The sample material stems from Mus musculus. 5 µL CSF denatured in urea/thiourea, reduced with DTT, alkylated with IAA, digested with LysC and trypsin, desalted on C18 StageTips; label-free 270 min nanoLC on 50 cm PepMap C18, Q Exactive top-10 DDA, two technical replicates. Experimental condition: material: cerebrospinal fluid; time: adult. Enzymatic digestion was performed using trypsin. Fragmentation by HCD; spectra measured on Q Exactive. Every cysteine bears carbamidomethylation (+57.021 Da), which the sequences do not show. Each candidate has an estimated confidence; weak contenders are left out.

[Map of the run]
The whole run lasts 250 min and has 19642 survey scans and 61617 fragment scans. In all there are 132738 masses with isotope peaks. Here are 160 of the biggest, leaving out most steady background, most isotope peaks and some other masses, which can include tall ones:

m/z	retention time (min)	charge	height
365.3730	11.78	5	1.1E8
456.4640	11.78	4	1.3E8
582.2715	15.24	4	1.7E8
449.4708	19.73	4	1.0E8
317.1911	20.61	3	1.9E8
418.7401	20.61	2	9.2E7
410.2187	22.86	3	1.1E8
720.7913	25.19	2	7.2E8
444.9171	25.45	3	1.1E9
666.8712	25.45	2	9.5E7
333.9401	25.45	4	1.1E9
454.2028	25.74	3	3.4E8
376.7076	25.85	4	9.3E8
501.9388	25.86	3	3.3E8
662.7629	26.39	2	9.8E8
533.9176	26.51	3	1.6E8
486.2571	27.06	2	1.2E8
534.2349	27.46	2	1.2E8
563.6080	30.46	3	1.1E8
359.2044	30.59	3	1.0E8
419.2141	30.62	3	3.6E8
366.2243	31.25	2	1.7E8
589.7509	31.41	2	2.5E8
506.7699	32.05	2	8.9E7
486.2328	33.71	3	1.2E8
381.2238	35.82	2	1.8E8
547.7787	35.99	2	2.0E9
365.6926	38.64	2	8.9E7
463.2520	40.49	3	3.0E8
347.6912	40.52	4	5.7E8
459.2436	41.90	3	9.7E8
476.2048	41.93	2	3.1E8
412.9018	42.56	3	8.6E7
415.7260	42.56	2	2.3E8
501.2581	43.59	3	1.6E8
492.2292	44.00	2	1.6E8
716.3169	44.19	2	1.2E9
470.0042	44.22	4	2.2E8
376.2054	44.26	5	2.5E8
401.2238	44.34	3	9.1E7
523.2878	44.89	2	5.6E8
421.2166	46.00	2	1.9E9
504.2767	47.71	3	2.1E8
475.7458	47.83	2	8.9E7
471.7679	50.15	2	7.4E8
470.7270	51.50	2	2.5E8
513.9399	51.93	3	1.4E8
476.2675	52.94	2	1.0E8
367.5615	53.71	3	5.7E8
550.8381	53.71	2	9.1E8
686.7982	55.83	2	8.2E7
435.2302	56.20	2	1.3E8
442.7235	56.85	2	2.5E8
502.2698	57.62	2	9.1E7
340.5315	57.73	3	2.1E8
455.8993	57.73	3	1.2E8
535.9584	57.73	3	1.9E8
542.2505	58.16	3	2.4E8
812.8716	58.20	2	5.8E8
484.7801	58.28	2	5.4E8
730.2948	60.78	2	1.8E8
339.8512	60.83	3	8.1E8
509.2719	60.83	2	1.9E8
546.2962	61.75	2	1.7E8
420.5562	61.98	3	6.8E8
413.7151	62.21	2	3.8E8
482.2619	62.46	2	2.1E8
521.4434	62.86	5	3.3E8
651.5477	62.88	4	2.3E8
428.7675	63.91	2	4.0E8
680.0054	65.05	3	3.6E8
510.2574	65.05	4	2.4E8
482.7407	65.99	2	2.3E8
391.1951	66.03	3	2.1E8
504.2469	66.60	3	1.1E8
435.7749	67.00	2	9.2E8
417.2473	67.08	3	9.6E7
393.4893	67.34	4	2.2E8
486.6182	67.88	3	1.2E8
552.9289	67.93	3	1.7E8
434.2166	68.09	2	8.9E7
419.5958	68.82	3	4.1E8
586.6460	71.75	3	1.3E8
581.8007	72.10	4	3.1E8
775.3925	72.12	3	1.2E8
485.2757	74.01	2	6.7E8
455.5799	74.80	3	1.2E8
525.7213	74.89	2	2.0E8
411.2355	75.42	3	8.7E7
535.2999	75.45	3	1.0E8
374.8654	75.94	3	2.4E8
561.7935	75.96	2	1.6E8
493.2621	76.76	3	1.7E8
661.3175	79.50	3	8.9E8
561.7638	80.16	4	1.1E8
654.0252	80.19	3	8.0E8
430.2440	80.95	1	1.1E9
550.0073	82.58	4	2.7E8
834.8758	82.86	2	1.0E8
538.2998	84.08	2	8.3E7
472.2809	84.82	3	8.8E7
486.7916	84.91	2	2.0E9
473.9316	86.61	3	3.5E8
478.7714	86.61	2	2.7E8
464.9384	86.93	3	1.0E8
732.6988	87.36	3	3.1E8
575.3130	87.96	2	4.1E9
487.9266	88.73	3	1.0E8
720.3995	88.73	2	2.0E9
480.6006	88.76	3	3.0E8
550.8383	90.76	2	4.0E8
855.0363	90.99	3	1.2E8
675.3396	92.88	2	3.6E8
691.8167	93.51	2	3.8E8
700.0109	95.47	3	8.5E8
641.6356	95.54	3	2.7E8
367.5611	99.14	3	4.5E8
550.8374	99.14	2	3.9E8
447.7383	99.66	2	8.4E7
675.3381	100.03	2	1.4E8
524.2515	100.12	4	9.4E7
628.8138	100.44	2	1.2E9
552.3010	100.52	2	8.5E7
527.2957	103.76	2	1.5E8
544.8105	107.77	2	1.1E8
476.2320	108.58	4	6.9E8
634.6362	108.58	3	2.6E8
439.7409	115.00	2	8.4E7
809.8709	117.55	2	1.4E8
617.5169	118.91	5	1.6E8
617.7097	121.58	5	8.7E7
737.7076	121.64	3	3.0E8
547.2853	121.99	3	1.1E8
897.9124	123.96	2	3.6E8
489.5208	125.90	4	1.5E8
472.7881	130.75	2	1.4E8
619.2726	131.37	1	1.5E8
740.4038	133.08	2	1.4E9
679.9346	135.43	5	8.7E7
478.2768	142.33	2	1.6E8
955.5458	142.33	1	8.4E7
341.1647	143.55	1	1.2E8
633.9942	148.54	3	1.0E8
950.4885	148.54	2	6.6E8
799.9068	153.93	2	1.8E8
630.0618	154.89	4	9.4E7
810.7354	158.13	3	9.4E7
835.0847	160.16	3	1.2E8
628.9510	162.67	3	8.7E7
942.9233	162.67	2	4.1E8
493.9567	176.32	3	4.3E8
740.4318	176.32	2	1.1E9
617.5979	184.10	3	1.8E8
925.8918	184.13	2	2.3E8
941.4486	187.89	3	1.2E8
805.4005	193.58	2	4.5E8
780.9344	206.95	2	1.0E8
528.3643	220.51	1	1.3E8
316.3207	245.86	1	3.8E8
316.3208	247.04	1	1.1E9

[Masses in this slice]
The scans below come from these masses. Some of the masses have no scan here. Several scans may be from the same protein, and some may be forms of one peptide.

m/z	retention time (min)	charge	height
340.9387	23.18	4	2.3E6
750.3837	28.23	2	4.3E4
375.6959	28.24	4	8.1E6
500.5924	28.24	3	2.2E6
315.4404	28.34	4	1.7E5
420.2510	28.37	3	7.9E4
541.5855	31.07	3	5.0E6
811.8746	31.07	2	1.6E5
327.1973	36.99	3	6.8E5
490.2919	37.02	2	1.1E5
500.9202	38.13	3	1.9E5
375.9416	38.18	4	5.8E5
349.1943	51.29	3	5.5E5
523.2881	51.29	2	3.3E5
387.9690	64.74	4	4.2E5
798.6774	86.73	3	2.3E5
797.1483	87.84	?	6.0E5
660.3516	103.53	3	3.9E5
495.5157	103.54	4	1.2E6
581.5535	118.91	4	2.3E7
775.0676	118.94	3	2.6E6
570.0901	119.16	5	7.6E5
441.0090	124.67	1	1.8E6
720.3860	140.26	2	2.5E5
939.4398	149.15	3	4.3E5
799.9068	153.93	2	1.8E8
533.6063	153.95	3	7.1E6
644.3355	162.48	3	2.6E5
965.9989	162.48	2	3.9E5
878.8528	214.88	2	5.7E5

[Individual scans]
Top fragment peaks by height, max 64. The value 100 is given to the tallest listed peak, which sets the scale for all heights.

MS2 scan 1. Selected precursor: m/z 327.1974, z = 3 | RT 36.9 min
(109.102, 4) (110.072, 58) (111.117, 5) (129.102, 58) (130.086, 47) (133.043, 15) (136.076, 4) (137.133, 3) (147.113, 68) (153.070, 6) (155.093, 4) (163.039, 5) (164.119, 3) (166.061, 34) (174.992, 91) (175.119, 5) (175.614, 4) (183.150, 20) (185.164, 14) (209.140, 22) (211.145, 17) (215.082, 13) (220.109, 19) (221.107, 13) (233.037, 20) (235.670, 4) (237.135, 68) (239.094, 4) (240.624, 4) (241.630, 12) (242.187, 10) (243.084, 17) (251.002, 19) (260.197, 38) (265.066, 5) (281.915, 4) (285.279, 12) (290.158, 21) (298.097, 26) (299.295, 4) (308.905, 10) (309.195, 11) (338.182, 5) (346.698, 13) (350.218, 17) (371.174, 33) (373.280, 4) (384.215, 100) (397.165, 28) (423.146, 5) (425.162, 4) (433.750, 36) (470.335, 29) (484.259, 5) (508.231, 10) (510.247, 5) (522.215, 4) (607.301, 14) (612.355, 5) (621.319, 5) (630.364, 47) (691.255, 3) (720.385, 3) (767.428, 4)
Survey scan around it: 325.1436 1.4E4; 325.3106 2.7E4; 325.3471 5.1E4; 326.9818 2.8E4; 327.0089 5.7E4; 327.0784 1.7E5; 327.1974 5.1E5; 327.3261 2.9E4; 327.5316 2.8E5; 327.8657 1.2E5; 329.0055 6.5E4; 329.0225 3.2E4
Assigned peaks: 147.113 = y1 +K; 260.197 = y2 +L; 373.280 = y3 +I; 470.335 = y4 +P; 235.670 = y4^2+; 630.364 = y5 +C; 767.428 = y6 +H; 384.215 = y6^2+; 433.750 = y7^2+ +V; 350.218 = b3 +IVH; 175.614 = b3^2+; 510.247 = b4 +C; 607.301 = b5 +P; 720.385 = b6 +I; 129.102 = y1-H2O; 130.086 = y1-NH3; 242.187 = y2-H2O; 185.164 = a2; 183.150 = int PI-CO; 209.140 = int VH-CO; 211.145 = int PI; 237.135 = int VH; 298.097 = int HC; 371.174 = int CPI; 397.165 = int VHC; 484.259 = int CPIL; 508.231 = int HCPI; 110.072 = imm. H; 133.043 = imm. C(cam)
Peptide: IVHCPILK (prob. 99%)
From: Retinoic acid receptor responder protein 2 (Rarres2, Q9DD06)

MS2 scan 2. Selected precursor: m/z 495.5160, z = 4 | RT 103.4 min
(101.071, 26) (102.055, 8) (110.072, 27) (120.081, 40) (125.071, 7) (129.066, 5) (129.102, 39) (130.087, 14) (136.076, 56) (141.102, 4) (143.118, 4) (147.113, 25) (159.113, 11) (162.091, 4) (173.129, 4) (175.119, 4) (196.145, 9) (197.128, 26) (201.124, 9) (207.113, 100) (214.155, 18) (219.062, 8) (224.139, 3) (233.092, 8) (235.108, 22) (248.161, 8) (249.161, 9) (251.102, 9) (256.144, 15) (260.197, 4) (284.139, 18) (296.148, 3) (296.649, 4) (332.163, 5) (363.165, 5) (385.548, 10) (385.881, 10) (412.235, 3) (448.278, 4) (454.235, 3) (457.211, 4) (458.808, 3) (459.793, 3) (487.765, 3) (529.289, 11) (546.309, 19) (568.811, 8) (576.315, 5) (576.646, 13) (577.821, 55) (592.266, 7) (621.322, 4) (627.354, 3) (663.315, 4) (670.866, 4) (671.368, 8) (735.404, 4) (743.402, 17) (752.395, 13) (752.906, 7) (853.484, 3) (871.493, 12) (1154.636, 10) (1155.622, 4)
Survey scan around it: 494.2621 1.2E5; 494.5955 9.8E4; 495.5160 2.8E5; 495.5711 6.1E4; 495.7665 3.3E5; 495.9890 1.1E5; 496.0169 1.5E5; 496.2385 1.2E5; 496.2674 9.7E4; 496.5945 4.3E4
Assigned peaks: 147.113 = y1 +K; 248.161 = y2 +T; 448.278 = y4 +SL; 743.402 = y7 +GTH; 871.493 = y8 +K; 529.289 = y9^2+ +W; 1154.636 = y10 +P; 577.821 = y10^2+; 385.548 = y10^3+; 627.354 = y11^2+ +V; 670.866 = y12^2+ +S; 752.395 = y13^2+ +Y; 235.108 = b2 +SF; 363.165 = b3 +Q; 129.102 = y1-H2O; 130.087 = y1-NH3; 853.484 = y8-H2O; 568.811 = y10-H2O^2+; 207.113 = a2; 173.129 = int SL-CO; 197.128 = int VP; 201.124 = int SL; 233.092 = int YS-H2O; 251.102 = int YS; 256.144 = int PW-CO; 284.139 = int PW; 412.235 = int PWK; 101.071 = imm. Q; 110.072 = imm. H; 120.081 = imm. F; 136.076 = imm. Y; 385.881 = y10^3+ iso1
Peptide: SFQIYSVPWKGTHSLTK (prob. 99%)
From: Cystatin-C (Cst3, P21460)

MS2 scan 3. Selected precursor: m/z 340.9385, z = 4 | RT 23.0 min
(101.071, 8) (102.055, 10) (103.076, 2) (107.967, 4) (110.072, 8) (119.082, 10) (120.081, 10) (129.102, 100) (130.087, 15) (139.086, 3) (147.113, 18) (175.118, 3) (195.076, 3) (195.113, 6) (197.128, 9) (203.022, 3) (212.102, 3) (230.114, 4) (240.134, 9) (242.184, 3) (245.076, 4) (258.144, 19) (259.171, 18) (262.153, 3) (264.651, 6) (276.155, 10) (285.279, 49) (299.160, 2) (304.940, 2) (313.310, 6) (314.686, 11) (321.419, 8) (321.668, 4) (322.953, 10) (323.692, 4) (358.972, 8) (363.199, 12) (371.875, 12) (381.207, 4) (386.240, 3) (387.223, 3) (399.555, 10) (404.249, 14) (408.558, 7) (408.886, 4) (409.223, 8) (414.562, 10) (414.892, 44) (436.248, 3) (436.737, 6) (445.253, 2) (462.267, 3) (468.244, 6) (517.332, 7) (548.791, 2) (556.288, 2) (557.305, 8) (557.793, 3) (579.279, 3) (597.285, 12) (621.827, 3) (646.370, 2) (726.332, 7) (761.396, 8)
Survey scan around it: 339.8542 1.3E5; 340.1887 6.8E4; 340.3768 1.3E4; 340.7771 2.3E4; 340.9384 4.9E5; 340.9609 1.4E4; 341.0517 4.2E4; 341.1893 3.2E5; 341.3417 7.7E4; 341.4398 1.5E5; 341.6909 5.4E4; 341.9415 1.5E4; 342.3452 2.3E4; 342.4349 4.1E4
Assigned peaks: 147.113 = y1 +K; 276.155 = y2 +E; 258.144 = b2 +KE; 386.240 = b3 +K; 314.686 = b5^2+ +EI; 129.102 = y1-H2O; 130.087 = y1-NH3; 240.134 = b2-H2O; 101.071 = imm. Q; 102.055 = imm. E
Peptide: KEKEILESQEK (prob. 55%)
From: Kinesin-like protein KIF16B (Kif16b, B1AVY7), if the peptide is right

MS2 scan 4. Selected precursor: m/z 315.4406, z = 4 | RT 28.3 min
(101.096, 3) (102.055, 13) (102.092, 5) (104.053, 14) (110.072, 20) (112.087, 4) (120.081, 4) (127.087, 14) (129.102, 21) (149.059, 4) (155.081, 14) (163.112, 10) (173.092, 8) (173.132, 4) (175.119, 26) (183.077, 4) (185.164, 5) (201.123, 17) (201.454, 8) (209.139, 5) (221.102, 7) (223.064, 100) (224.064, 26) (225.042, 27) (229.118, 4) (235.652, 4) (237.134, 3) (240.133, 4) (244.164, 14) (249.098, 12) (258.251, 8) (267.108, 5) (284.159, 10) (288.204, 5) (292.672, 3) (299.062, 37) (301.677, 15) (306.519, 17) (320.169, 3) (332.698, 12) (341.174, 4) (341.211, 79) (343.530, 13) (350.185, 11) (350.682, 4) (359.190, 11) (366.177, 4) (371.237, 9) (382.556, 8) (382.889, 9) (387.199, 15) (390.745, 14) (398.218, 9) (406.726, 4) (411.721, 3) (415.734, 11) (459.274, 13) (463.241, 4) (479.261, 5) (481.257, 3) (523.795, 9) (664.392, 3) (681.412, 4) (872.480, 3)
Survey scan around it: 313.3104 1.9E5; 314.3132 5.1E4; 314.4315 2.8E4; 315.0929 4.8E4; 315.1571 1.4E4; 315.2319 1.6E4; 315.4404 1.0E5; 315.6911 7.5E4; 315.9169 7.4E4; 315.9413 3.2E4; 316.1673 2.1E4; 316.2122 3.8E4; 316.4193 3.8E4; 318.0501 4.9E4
Assigned peaks: 175.119 = y1 +R; 371.237 = y3 +PV; 681.412 = y6 +PGR; 341.211 = y6^2+; 390.745 = y7^2+ +V; 459.274 = y8^2+ +H; 306.519 = y8^3+; 523.795 = y9^2+ +E; 382.556 = y10^3+ +V; 479.261 = b4; 240.133 = b4^2+; 664.392 = y6-NH3; 332.698 = y6-NH3^2+; 185.164 = a2; 366.177 = int VEH; 102.055 = imm. E; 110.072 = imm. H; 112.087 = imm. R-NH3; 382.889 = y10^3+ iso1
Peptide: LVEHVPGRPVR (prob. 99%)
From: Laminin subunit alpha-1 (Lama1, P19137)

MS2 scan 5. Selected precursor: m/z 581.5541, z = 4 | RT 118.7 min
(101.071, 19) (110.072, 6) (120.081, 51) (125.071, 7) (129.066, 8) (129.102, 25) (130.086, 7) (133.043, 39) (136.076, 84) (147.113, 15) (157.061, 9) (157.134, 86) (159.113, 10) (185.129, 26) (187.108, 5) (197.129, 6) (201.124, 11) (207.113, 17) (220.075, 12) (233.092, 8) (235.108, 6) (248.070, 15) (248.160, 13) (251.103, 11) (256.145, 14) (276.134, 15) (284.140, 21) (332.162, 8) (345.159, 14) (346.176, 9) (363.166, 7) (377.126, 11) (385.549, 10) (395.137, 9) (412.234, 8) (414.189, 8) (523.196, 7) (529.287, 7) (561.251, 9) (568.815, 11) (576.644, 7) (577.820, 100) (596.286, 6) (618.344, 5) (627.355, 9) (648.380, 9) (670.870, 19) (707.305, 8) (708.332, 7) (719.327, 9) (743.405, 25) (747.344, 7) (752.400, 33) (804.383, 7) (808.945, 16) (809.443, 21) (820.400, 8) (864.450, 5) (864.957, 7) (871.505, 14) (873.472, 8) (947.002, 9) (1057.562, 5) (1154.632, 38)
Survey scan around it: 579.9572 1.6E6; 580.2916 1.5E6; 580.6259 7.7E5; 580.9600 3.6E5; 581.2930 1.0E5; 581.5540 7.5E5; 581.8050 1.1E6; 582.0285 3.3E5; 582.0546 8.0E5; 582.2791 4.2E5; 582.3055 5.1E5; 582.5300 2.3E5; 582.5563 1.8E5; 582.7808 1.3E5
Compared with scan 2, this peptide measures about 344.15 Da heavier. The peaks in common include that scan's y7, y8, y10, y10^2+, y10^3+, y11^2+, y12^2+ and y13^2+.
Assigned peaks: 147.113 = y1 +K; 248.160 = y2 +T; 743.405 = y7; 871.505 = y8 +K; 1154.632 = y10 +PW; 577.820 = y10^2+; 385.549 = y10^3+; 627.355 = y11^2+ +V; 670.870 = y12^2+ +S; 752.400 = y13^2+ +Y; 808.945 = y14^2+ +I; 185.129 = b2 +AL; 345.159 = b3 +C; 820.400 = b7; 129.102 = y1-H2O; 130.086 = y1-NH3; 568.815 = y10-H2O^2+; 618.344 = y11-H2O^2+; 561.251 = b5-H2O; 157.134 = a2; 159.113 = int SV-CO; 187.108 = int SV; 197.129 = int VP; 201.124 = int SL; 207.113 = int SF-CO; 220.075 = int CS-CO; 233.092 = int YS-H2O; 235.108 = int SF; 248.070 = int CS; 251.103 = int YS; 256.145 = int PW-CO; 276.134 = int FQ; 284.140 = int PW; 363.166 = int SFQ; 377.126 = int CSF-H2O; 395.137 = int CSF; 412.234 = int PWK; 523.196 = int CSFQ; 101.071 = imm. Q; 110.072 = imm. H; 120.081 = imm. F; 133.043 = imm. C(cam); 136.076 = imm. Y; 809.443 = y14^2+ iso1
Peptide: ALCSFQIYSVPWKGTHSLTK (prob. 99%)
From: Cystatin-C (Cst3, P21460)

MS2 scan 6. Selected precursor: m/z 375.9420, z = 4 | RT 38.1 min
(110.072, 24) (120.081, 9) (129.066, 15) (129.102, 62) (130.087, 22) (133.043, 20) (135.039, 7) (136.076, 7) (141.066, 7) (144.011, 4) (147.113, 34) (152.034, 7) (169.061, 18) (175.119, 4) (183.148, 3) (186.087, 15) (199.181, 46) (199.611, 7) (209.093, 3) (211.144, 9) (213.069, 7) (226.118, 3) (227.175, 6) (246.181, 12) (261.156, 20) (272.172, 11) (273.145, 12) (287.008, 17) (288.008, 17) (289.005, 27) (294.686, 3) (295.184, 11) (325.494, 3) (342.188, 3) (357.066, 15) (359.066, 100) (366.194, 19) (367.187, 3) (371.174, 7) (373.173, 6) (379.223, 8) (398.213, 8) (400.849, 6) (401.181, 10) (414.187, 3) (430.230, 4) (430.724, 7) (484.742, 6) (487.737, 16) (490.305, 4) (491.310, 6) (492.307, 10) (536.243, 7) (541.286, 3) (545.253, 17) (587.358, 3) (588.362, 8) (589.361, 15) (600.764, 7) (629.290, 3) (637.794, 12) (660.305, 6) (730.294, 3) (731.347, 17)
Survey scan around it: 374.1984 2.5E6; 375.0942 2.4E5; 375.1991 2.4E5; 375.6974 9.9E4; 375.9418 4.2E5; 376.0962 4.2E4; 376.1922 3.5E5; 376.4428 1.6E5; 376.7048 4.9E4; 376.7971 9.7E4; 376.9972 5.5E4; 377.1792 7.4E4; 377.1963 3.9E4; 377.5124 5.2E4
Assigned peaks: 147.113 = y1 +K; 261.156 = y3 +GG; 398.213 = y4 +H; 199.611 = y4^2+; 273.145 = y5^2+ +F; 660.305 = y6 +D; 731.347 = y7 +A; 430.230 = y8^2+ +K; 487.737 = y9^2+ +D; 325.494 = y9^3+; 545.253 = y10^2+ +N[+0.9840]; 637.794 = y12^2+ +GQ; 227.175 = b2 +LI; 129.102 = y1-H2O; 130.087 = y1-NH3; 536.243 = y10-H2O^2+; 600.764 = y11-NH3^2+; 199.181 = a2; 110.072 = imm. H; 120.081 = imm. F
Peptide: LIGQN[+0.9840]DKADFHGGK (prob. 95%)
From: Alpha-2-antiplasmin (Serpinf2, Q61247)

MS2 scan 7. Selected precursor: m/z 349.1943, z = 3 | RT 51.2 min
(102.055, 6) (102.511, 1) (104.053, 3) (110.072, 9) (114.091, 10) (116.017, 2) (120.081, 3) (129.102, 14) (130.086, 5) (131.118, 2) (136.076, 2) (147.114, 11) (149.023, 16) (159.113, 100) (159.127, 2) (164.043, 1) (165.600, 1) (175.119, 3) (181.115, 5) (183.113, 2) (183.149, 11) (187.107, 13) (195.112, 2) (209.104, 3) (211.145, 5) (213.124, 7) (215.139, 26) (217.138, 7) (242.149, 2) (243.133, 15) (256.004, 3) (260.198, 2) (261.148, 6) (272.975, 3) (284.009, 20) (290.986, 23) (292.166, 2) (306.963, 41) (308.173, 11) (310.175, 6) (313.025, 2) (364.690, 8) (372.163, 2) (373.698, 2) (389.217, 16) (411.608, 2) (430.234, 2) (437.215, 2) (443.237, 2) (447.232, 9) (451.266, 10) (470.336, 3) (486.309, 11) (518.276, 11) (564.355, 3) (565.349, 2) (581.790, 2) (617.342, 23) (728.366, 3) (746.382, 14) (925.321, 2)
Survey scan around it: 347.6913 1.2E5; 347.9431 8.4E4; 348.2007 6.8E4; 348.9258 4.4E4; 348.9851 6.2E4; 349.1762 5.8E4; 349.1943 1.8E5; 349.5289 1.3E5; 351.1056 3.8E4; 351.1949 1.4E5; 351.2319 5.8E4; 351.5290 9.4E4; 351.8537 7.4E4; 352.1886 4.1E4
Assigned peaks: 147.114 = y1 +K; 310.175 = y2 +Y; 447.232 = y3 +H; 518.276 = y4 +A; 617.342 = y5 +V; 746.382 = y6 +E; 373.698 = y6^2+; 430.234 = y7^2+ +L; 187.107 = b2 +SV; 129.102 = y1-H2O; 130.086 = y1-NH3; 292.166 = y2-H2O; 728.366 = y6-H2O; 364.690 = y6-H2O^2+; 159.113 = a2; 209.104 = int AH; 215.139 = int LE-CO; 243.133 = int LE; 308.173 = int VAH; 372.163 = int AHY; 437.215 = int EVAH; 102.055 = imm. E; 110.072 = imm. H; 136.076 = imm. Y
Peptide: SVLEVAHYK (prob. 99%)
From: Complement component C8 beta chain (C8b, Q8BH35)

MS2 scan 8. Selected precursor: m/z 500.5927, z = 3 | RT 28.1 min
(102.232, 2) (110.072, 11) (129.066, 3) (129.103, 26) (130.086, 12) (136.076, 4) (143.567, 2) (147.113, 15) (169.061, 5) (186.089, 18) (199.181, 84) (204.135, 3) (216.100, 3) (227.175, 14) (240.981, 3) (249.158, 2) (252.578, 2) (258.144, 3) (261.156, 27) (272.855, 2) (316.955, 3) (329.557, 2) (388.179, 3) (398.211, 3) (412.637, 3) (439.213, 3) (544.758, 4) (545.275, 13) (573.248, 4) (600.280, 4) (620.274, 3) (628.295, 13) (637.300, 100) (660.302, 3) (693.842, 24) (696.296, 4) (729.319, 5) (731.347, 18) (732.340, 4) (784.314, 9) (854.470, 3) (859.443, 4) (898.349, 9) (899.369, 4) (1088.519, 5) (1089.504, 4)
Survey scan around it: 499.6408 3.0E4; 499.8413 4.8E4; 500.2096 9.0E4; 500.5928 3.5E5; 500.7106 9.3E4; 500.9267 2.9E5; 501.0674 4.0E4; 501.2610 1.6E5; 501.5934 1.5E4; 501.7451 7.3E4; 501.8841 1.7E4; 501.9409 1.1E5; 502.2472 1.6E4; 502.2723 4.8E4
Compared with scan 6, this peptide measures about 0.98 Da lighter. Recurring here: scan 6's b2, y1, y3, y4 and y7. Shifted by that mass, divided by the ion's charge: scan 6's y10^2+ to 544.758, y12^2+ to 637.300.
Assigned peaks: 147.113 = y1 +K; 204.135 = y2 +G; 261.156 = y3 +G; 398.211 = y4 +H; 731.347 = y7 +ADF; 859.443 = y8 +K; 1088.519 = y10 +ND; 544.758 = y10^2+; 637.300 = y12^2+ +GQ; 693.842 = y13^2+ +I; 227.175 = b2 +LI; 129.103 = y1-H2O; 130.086 = y1-NH3; 600.280 = y11-NH3^2+; 628.295 = y12-H2O^2+; 199.181 = a2; 186.089 = int GQ; 110.072 = imm. H
Peptide: LIGQNDKADFHGGK (prob. 99%)
From: Alpha-2-antiplasmin (Serpinf2, Q61247)

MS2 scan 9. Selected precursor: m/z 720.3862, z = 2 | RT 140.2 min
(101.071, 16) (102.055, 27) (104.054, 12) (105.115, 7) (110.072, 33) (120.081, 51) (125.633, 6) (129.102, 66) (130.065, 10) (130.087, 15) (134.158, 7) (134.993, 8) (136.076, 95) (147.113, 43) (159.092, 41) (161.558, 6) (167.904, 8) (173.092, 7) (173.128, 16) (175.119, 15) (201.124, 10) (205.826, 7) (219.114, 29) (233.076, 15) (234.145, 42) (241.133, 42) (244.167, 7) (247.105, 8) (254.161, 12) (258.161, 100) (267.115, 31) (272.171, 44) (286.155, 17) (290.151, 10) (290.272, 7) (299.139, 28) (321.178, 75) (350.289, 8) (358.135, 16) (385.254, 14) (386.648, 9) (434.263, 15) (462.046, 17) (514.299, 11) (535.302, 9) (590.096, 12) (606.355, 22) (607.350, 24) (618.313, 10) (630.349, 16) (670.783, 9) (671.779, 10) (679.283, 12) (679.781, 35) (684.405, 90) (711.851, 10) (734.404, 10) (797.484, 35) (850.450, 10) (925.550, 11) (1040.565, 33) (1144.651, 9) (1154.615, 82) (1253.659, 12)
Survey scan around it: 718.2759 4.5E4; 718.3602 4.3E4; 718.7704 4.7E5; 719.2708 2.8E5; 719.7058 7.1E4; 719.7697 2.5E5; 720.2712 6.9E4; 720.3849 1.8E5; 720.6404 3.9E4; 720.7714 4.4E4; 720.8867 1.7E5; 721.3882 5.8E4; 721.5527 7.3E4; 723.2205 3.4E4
Assigned peaks: 175.119 = y1 +R; 272.171 = y2 +P; 385.254 = y3 +L; 514.299 = y4 +E; 684.405 = y6 +GI; 797.484 = y7 +L; 925.550 = y8 +Q; 1040.565 = y9 +D; 1154.615 = y10 +N; 286.155 = b2 +WV; 254.161 = y2-H2O; 258.161 = a2; 358.135 = int NDQ; 101.071 = imm. Q; 102.055 = imm. E; 159.092 = imm. W
Peptide: WVNDQLGIELPR (prob. 99%)
From: Complement C1s-1 subcomponent (C1s2, Q8CFG8) (or a close relative)

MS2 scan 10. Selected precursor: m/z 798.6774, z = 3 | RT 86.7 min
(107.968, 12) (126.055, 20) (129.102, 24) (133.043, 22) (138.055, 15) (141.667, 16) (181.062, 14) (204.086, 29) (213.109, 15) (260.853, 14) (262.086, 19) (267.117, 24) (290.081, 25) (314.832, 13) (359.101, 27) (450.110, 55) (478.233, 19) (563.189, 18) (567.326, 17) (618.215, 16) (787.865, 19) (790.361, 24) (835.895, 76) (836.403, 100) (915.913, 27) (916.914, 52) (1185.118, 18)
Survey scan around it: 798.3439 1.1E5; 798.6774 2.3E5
Assigned peaks: 567.326 = y4; 478.233 = y7^2+ +CEV; 835.895 = y15^2+; 915.913 = y16^2+ +C; 290.081 = b2 +CE; 450.110 = b3 +C; 563.189 = b4 +I; 129.102 = y1-H2O; 133.043 = a1; 262.086 = a2; 836.403 = y15^2+ iso1
Peptide: CECICPGGFQGTACEVTYRK picked at isotope +1 (prob. 90%)
From: Complement component C8 beta chain (C8b, Q8BH35)

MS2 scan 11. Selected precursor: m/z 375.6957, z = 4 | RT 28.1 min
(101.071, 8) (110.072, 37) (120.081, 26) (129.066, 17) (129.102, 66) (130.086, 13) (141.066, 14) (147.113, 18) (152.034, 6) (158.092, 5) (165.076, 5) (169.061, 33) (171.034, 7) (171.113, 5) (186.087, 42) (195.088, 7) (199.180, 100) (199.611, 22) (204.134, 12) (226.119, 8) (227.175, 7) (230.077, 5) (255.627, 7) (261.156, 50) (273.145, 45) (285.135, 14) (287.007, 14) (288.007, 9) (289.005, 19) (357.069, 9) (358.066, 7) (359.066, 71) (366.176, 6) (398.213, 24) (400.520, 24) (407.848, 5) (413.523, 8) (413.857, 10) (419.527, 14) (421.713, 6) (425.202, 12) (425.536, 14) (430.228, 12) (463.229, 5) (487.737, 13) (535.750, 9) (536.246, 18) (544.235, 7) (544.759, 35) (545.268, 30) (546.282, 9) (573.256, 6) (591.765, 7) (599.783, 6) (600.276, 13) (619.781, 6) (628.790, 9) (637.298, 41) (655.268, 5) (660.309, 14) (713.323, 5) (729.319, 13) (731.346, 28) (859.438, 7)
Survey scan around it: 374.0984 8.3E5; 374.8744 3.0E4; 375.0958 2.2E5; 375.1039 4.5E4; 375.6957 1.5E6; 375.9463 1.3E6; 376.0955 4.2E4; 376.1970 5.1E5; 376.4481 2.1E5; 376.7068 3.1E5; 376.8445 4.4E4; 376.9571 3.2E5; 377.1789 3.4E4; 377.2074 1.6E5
Same neutral mass as scan 8, in a different charge state and at about the same time. The peaks in common include scan 8's y1, y2, y3, y4, y7, y8, y10^2+ and y12^2+.
Assigned peaks: 147.113 = y1 +K; 204.134 = y2 +G; 261.156 = y3 +G; 398.213 = y4 +H; 199.611 = y4^2+; 273.145 = y5^2+ +F; 660.309 = y6 +D; 731.346 = y7 +A; 366.176 = y7^2+; 859.438 = y8 +K; 430.228 = y8^2+; 487.737 = y9^2+ +D; 544.759 = y10^2+ +N; 637.298 = y12^2+ +GQ; 425.202 = y12^3+; 227.175 = b2 +LI; 129.102 = y1-H2O; 130.086 = y1-NH3; 421.713 = y8-NH3^2+; 535.750 = y10-H2O^2+; 536.246 = y10-NH3^2+; 599.783 = y11-H2O^2+; 600.276 = y11-NH3^2+; 628.790 = y12-NH3^2+; 199.180 = a2; 158.092 = int GQ-CO; 171.113 = int IG; 186.087 = int GQ; 195.088 = int HG; 230.077 = int ND; 285.135 = int FH; 101.071 = imm. Q; 110.072 = imm. H; 120.081 = imm. F; 425.536 = y12^3+ iso1
Peptide: LIGQNDKADFHGGK (prob. 99%)
From: Alpha-2-antiplasmin (Serpinf2, Q61247)

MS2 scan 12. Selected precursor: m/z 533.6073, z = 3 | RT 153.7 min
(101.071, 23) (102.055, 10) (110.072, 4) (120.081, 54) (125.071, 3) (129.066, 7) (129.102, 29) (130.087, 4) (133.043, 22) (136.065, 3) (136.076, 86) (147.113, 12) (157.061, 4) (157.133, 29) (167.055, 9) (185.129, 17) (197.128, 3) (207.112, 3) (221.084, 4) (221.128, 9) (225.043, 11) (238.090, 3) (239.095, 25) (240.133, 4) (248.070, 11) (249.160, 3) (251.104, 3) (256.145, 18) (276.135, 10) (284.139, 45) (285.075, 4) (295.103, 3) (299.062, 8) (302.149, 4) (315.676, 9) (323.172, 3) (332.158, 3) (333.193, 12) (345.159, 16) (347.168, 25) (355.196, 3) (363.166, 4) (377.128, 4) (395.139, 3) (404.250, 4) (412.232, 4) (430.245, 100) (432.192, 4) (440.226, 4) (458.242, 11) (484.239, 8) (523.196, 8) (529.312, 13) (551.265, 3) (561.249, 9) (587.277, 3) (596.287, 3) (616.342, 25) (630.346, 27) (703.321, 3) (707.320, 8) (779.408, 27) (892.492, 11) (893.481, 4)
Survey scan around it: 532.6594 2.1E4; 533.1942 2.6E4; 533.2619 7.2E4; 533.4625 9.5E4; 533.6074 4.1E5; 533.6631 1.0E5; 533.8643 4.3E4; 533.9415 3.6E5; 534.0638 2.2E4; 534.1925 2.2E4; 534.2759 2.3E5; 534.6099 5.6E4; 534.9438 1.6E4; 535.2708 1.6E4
Relative to scan 5, the neutral mass is about 724.39 Da lighter. Recurring here: that scan's b2, b3 and y1. Shifted by that mass: that scan's y10 to 430.245 (y3 here).
Assigned peaks: 147.113 = y1 +K; 333.193 = y2 +W; 430.245 = y3 +P; 529.312 = y4 +V; 616.342 = y5 +S; 779.408 = y6 +Y; 892.492 = y7 +I; 185.129 = b2 +AL; 345.159 = b3 +C; 432.192 = b4 +S; 707.320 = b6 +FQ; 129.102 = y1-H2O; 130.087 = y1-NH3; 412.232 = y3-H2O; 207.112 = y3-NH3^2+; 561.249 = b5-H2O; 157.133 = a2; 197.128 = int VP; 248.070 = int CS; 251.104 = int YS; 256.145 = int PW-CO; 276.135 = int FQ; 284.139 = int PW; 363.166 = int SFQ; 377.128 = int CSF-H2O; 395.139 = int CSF; 523.196 = int CSFQ; 101.071 = imm. Q; 120.081 = imm. F; 133.043 = imm. C(cam); 136.076 = imm. Y
Peptide: ALCSFQIYSVPWK (prob. 99%)
From: Cystatin-C (Cst3, P21460)

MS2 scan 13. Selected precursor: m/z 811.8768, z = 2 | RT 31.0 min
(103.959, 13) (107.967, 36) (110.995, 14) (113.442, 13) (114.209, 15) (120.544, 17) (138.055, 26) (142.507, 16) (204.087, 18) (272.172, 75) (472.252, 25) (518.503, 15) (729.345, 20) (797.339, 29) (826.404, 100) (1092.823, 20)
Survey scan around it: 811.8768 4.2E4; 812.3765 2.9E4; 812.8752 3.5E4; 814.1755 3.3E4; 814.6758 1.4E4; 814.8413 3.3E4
Assigned peaks: 272.172 = y2 +PR; 472.252 = y4 +AE; 729.345 = y7 +AAD; 826.404 = y8 +P; 797.339 = b7
Peptide: SVTDQEHPAADAEPR (prob. 90%)
From: Delta and Notch-like epidermal growth factor-related receptor (Dner, Q8JZM4)

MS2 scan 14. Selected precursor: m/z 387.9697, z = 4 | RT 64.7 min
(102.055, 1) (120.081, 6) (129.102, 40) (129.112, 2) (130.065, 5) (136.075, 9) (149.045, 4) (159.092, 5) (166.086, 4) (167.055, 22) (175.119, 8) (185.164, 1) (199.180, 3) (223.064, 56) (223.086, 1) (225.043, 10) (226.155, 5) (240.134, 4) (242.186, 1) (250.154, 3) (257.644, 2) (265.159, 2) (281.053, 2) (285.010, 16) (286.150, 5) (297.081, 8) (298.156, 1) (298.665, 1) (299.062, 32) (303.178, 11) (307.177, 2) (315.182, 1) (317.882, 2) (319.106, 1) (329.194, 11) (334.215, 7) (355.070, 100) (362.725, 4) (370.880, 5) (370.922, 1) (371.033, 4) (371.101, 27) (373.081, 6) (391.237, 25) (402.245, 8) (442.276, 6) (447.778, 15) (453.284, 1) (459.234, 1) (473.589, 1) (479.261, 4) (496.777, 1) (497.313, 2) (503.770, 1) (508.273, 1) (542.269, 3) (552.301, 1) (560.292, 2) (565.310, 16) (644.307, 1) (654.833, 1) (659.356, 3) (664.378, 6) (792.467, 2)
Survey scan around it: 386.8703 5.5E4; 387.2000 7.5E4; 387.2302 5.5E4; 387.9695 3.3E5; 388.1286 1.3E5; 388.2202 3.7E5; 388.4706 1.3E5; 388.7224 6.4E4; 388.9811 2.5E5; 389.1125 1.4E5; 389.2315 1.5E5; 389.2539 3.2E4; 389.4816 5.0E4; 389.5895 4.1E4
Assigned peaks: 175.119 = y1 +R; 303.178 = y2 +Q; 402.245 = y3 +V; 565.310 = y4 +Y; 664.378 = y5 +V; 792.467 = y6 +K; 496.777 = y8^2+ +AE; 479.261 = y11^3+ +KWE; 242.186 = b2 +LK; 286.150 = y2-NH3; 552.301 = y9-H2O^2+; 102.055 = imm. E; 129.112 = imm. R; 136.075 = imm. Y; 159.092 = imm. W
Peptide: LKWEAEKVYVQR (prob. 90%)
From: Zinc-alpha-2-glycoprotein (Azgp1, Q64726)

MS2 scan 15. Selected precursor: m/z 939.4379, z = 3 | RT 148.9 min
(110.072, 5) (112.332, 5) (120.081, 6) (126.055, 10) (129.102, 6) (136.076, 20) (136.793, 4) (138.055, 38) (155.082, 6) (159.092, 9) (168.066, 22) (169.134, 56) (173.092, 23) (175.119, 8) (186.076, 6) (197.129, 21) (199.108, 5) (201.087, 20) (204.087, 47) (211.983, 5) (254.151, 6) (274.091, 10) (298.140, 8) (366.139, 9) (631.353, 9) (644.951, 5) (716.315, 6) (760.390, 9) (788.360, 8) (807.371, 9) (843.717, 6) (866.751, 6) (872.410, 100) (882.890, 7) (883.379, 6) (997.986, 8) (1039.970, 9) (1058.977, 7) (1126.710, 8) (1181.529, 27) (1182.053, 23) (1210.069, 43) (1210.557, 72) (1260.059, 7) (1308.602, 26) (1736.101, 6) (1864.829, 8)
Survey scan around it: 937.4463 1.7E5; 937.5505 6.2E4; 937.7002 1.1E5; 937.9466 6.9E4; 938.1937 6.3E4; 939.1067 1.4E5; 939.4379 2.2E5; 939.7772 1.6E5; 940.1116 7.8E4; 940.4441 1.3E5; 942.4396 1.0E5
Assigned peaks: 175.119 = y1 +R; 631.353 = y5; 760.390 = y6 +E; 882.890 = y14^2+; 1039.970 = y17^2+ +SQV; 1181.529 = y19^2+ +PW; 1210.069 = y20^2+ +G; 872.410 = y22^3+ +PV; 201.087 = b2 +AE; 298.140 = b3 +P; 173.092 = a2; 254.151 = int PVG; 159.092 = imm. W
Peptide: AEPVGPWSQVEGMEDWEKESQLQR picked at isotope +1 (prob. 85%)
From: Zinc-alpha-2-glycoprotein (Azgp1, Q64726)

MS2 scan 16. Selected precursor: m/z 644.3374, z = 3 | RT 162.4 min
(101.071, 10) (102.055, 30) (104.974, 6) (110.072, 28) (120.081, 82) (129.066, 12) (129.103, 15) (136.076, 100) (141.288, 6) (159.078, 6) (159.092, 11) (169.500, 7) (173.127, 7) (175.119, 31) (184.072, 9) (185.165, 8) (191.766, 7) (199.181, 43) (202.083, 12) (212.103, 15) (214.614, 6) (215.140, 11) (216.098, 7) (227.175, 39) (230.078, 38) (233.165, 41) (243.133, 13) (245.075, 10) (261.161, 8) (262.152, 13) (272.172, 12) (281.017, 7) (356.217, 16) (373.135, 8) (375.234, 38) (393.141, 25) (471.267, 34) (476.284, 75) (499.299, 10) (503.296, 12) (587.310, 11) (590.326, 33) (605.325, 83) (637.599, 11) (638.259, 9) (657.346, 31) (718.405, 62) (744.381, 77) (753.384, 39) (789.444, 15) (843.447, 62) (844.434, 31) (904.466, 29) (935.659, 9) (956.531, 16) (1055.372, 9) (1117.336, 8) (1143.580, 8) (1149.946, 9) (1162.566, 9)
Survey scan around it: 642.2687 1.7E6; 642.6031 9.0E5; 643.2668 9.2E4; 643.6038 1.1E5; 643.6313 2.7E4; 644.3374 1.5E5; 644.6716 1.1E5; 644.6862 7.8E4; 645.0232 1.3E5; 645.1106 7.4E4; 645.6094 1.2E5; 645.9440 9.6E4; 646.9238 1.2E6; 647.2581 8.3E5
Assigned peaks: 175.119 = y1 +R; 375.234 = y3 +SL; 476.284 = y4 +T; 605.325 = y5 +E; 718.405 = y6 +L; 789.444 = y7 +A; 904.466 = y8 +D; 227.175 = b2 +LL; 356.217 = b3 +E; 587.310 = y5-H2O; 1143.580 = y11-H2O; 199.181 = a2; 373.135 = int GAED; 102.055 = imm. E
Peptide: LLEIDSVGAEDALETSLR (prob. 99%)
From: Platelet-derived growth factor subunit A (Pdgfa, P20033)

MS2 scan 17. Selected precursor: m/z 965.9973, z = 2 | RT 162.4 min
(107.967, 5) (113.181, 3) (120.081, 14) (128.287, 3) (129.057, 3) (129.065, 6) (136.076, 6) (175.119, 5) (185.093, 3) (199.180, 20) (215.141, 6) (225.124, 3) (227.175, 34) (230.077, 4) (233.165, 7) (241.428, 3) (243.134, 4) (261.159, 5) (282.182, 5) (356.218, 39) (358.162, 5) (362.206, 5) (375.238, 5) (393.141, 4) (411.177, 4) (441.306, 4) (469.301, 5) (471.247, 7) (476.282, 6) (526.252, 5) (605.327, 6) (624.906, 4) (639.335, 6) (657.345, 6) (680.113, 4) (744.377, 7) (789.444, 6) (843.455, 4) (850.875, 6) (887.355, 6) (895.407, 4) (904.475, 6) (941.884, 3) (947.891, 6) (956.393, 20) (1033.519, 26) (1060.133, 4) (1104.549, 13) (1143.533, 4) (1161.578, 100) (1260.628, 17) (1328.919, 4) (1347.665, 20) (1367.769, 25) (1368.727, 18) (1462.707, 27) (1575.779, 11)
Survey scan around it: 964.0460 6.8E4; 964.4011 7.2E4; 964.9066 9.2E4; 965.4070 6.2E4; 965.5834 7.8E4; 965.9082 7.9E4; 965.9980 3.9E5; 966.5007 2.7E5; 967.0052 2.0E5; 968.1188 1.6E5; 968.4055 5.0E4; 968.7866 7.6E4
The same neutral mass as scan 16, in a different charge state and at about the same time. The peaks in common include scan 16's b2, b3, y1, y3, y4, y5, y7 and y8.
Assigned peaks: 175.119 = y1 +R; 375.238 = y3 +SL; 476.282 = y4 +T; 605.327 = y5 +E; 789.444 = y7 +AL; 904.475 = y8 +D; 1033.519 = y9 +E; 1104.549 = y10 +A; 1161.578 = y11 +G; 1260.628 = y12 +V; 1347.665 = y13 +S; 1462.707 = y14 +D; 1575.779 = y15 +I; 227.175 = b2 +LL; 356.218 = b3 +E; 469.301 = b4 +I; 199.180 = a2; 441.306 = a4; 129.065 = int GA; 215.141 = int LE-CO; 225.124 = int LE-H2O; 243.134 = int LE; 358.162 = int EID; 471.247 = int LEID
Peptide: LLEIDSVGAEDALETSLR (prob. 90%)
From: Platelet-derived growth factor subunit A (Pdgfa, P20033)

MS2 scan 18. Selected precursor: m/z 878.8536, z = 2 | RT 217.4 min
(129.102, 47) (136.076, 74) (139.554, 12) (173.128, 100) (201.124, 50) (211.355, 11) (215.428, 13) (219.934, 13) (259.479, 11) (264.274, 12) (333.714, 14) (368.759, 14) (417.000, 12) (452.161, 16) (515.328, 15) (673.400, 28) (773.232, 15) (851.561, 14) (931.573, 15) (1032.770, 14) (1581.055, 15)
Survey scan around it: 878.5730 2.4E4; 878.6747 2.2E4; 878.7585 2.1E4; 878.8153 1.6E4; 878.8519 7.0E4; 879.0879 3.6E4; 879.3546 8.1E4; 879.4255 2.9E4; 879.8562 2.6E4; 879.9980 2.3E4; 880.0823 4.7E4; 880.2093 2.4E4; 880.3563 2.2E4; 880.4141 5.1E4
Assigned peaks: nothing assigned
Peptide: no reliable match

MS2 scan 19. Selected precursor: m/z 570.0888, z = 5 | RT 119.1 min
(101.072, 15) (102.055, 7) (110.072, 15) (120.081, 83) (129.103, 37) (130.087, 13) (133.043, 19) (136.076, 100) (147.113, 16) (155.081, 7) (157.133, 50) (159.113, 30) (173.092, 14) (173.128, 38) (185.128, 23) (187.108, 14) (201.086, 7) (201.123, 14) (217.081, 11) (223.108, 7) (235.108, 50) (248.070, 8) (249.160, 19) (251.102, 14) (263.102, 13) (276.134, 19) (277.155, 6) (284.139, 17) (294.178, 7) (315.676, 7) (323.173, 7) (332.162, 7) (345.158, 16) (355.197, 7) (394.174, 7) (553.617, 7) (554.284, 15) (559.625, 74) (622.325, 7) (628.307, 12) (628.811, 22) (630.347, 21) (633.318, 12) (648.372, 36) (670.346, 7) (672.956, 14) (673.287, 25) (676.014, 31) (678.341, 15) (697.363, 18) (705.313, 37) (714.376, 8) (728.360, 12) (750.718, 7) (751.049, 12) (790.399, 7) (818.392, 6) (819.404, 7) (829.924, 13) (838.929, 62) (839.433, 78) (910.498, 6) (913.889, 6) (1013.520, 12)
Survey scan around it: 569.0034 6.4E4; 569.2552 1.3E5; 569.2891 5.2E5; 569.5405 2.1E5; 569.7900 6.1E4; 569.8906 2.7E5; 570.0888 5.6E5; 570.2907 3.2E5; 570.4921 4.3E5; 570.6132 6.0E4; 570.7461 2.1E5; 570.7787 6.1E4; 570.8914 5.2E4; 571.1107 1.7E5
Assigned peaks: 147.113 = y1 +K; 394.174 = y3 +SC; 554.284 = y9^2+; 633.318 = y11^2+ +GT; 697.363 = y12^2+ +K; 790.399 = y13^2+ +W; 838.929 = y14^2+ +P; 559.625 = y14^3+; 1013.520 = y17^2+ +YSV; 676.014 = y17^3+; 185.128 = b2 +AL; 345.158 = b3 +C; 819.404 = b14^2+; 129.103 = y1-H2O; 130.087 = y1-NH3; 829.924 = y14-H2O^2+; 157.133 = a2; 159.113 = int SV-CO; 173.128 = int SL-CO; 187.108 = int SV; 201.123 = int SL; 223.108 = int YS-CO; 235.108 = int SF; 248.070 = int CS; 249.160 = int IY-CO; 251.102 = int YS; 276.134 = int FQ; 277.155 = int IY; 284.139 = int PW; 101.072 = imm. Q; 110.072 = imm. H; 120.081 = imm. F; 133.043 = imm. C(cam); 136.076 = imm. Y; 839.433 = y14^2+ iso1
Peptide: ALCSFQIYSVPWKGTHSLTKFSCK picked at isotope +1 (prob. 85%)
From: Cystatin-C (Cst3, P21460)

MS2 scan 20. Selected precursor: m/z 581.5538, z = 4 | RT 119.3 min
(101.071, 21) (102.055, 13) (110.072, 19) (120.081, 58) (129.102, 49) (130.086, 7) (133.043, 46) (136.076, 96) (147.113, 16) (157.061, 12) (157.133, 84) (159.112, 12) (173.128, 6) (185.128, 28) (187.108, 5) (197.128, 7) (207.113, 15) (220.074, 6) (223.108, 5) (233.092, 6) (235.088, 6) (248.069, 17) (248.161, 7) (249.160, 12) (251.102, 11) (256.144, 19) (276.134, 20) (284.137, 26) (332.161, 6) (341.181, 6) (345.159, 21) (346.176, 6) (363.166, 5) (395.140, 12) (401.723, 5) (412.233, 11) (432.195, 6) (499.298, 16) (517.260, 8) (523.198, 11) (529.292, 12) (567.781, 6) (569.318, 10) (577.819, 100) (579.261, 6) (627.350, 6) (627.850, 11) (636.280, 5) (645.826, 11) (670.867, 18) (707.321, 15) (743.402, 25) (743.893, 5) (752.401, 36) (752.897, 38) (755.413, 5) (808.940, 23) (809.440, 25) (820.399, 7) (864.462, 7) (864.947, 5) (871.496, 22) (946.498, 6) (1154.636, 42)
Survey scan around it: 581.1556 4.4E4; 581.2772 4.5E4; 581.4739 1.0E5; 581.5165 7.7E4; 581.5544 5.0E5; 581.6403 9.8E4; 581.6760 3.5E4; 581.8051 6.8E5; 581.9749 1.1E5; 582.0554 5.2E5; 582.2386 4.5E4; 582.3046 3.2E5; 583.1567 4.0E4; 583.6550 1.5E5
Same precursor as scan 5. The peaks in common include scan 5's y7, y8, y10, y10^2+, y11^2+, y12^2+, y13^2+ and y14^2+.
Assigned peaks: 147.113 = y1 +K; 248.161 = y2 +T; 743.402 = y7; 871.496 = y8 +K; 529.292 = y9^2+ +W; 1154.636 = y10 +P; 577.819 = y10^2+; 627.350 = y11^2+ +V; 670.867 = y12^2+ +S; 752.401 = y13^2+ +Y; 808.940 = y14^2+ +I; 946.498 = y16^2+ +FQ; 185.128 = b2 +AL; 345.159 = b3 +C; 432.195 = b4 +S; 579.261 = b5 +F; 707.321 = b6 +Q; 820.399 = b7 +I; 129.102 = y1-H2O; 130.086 = y1-NH3; 743.893 = y13-NH3^2+; 864.462 = y15-NH3^2+; 157.133 = a2; 159.112 = int SV-CO; 187.108 = int SV; 197.128 = int VP; 220.074 = int CS-CO; 223.108 = int YS-CO; 233.092 = int YS-H2O; 248.069 = int CS; 251.102 = int YS; 256.144 = int PW-CO; 276.134 = int FQ; 284.137 = int PW; 363.166 = int SFQ; 395.140 = int CSF; 412.233 = int PWK; 523.198 = int CSFQ; 101.071 = imm. Q; 110.072 = imm. H; 120.081 = imm. F; 133.043 = imm. C(cam); 136.076 = imm. Y; 752.897 = y13^2+ iso1; 809.440 = y14^2+ iso1
Peptide: ALCSFQIYSVPWKGTHSLTK (prob. 99%)
From: Cystatin-C (Cst3, P21460)

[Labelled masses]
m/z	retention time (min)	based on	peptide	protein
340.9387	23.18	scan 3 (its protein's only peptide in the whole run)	KEKEILESQEK (uncertain)	Kif16b, if the peptide is right (rests on one peptide)
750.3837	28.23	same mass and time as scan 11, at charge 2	LIGQNDKADFHGGK	Serpinf2
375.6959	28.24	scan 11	LIGQNDKADFHGGK	Serpinf2
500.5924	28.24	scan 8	LIGQNDKADFHGGK	Serpinf2
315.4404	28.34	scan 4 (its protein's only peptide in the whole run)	LVEHVPGRPVR	Lama1 (rests on one peptide)
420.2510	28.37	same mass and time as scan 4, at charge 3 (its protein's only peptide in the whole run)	LVEHVPGRPVR	Lama1 (rests on one peptide)
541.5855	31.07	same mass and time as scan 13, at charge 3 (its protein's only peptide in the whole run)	SVTDQEHPAADAEPR	Dner (rests on one peptide)
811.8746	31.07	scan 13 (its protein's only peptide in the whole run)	SVTDQEHPAADAEPR	Dner (rests on one peptide)
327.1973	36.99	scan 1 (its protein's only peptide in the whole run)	IVHCPILK	Rarres2 (rests on one peptide)
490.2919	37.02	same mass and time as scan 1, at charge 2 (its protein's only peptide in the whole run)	IVHCPILK	Rarres2 (rests on one peptide)
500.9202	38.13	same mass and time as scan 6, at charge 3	LIGQN[+0.9840]DKADFHGGK	Serpinf2
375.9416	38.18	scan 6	LIGQN[+0.9840]DKADFHGGK	Serpinf2
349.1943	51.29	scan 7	SVLEVAHYK	C8b
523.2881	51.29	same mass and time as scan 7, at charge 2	SVLEVAHYK	C8b
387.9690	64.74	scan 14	LKWEAEKVYVQR	Azgp1
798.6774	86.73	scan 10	CECICPGGFQGTACEVTYRK picked at isotope +1	C8b
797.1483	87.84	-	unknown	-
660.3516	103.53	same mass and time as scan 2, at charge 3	SFQIYSVPWKGTHSLTK	Cst3
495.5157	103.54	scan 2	SFQIYSVPWKGTHSLTK	Cst3
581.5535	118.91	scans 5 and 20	ALCSFQIYSVPWKGTHSLTK	Cst3
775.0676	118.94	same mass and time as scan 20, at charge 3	ALCSFQIYSVPWKGTHSLTK	Cst3
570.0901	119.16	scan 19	ALCSFQIYSVPWKGTHSLTKFSCK picked at isotope +1	Cst3
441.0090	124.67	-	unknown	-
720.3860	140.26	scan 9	WVNDQLGIELPR	C1s2 (or a close relative)
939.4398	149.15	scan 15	AEPVGPWSQVEGMEDWEKESQLQR picked at isotope +1	Azgp1
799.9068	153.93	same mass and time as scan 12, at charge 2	ALCSFQIYSVPWK	Cst3
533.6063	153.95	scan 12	ALCSFQIYSVPWK	Cst3
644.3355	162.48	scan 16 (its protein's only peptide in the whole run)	LLEIDSVGAEDALETSLR	Pdgfa (rests on one peptide)
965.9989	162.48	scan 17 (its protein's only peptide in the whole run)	LLEIDSVGAEDALETSLR	Pdgfa (rests on one peptide)
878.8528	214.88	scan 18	unknown	-

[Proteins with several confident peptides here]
- Scans 2, 5, 12, 19 and 20: 4 peptides of Cystatin-C (Cst3, P21460). These scans cover residues 115-138 of its 140 residues.
- Scans 7 and 10: 2 peptides of Complement component C8 beta chain (C8b, Q8BH35). These scans cover residues 296-304 and 520-539 of its 589 residues.
- Scans 14 and 15: 2 peptides of Zinc-alpha-2-glycoprotein (Azgp1, Q64726). These scans cover residues 63-86 and 161-172 of its 307 residues.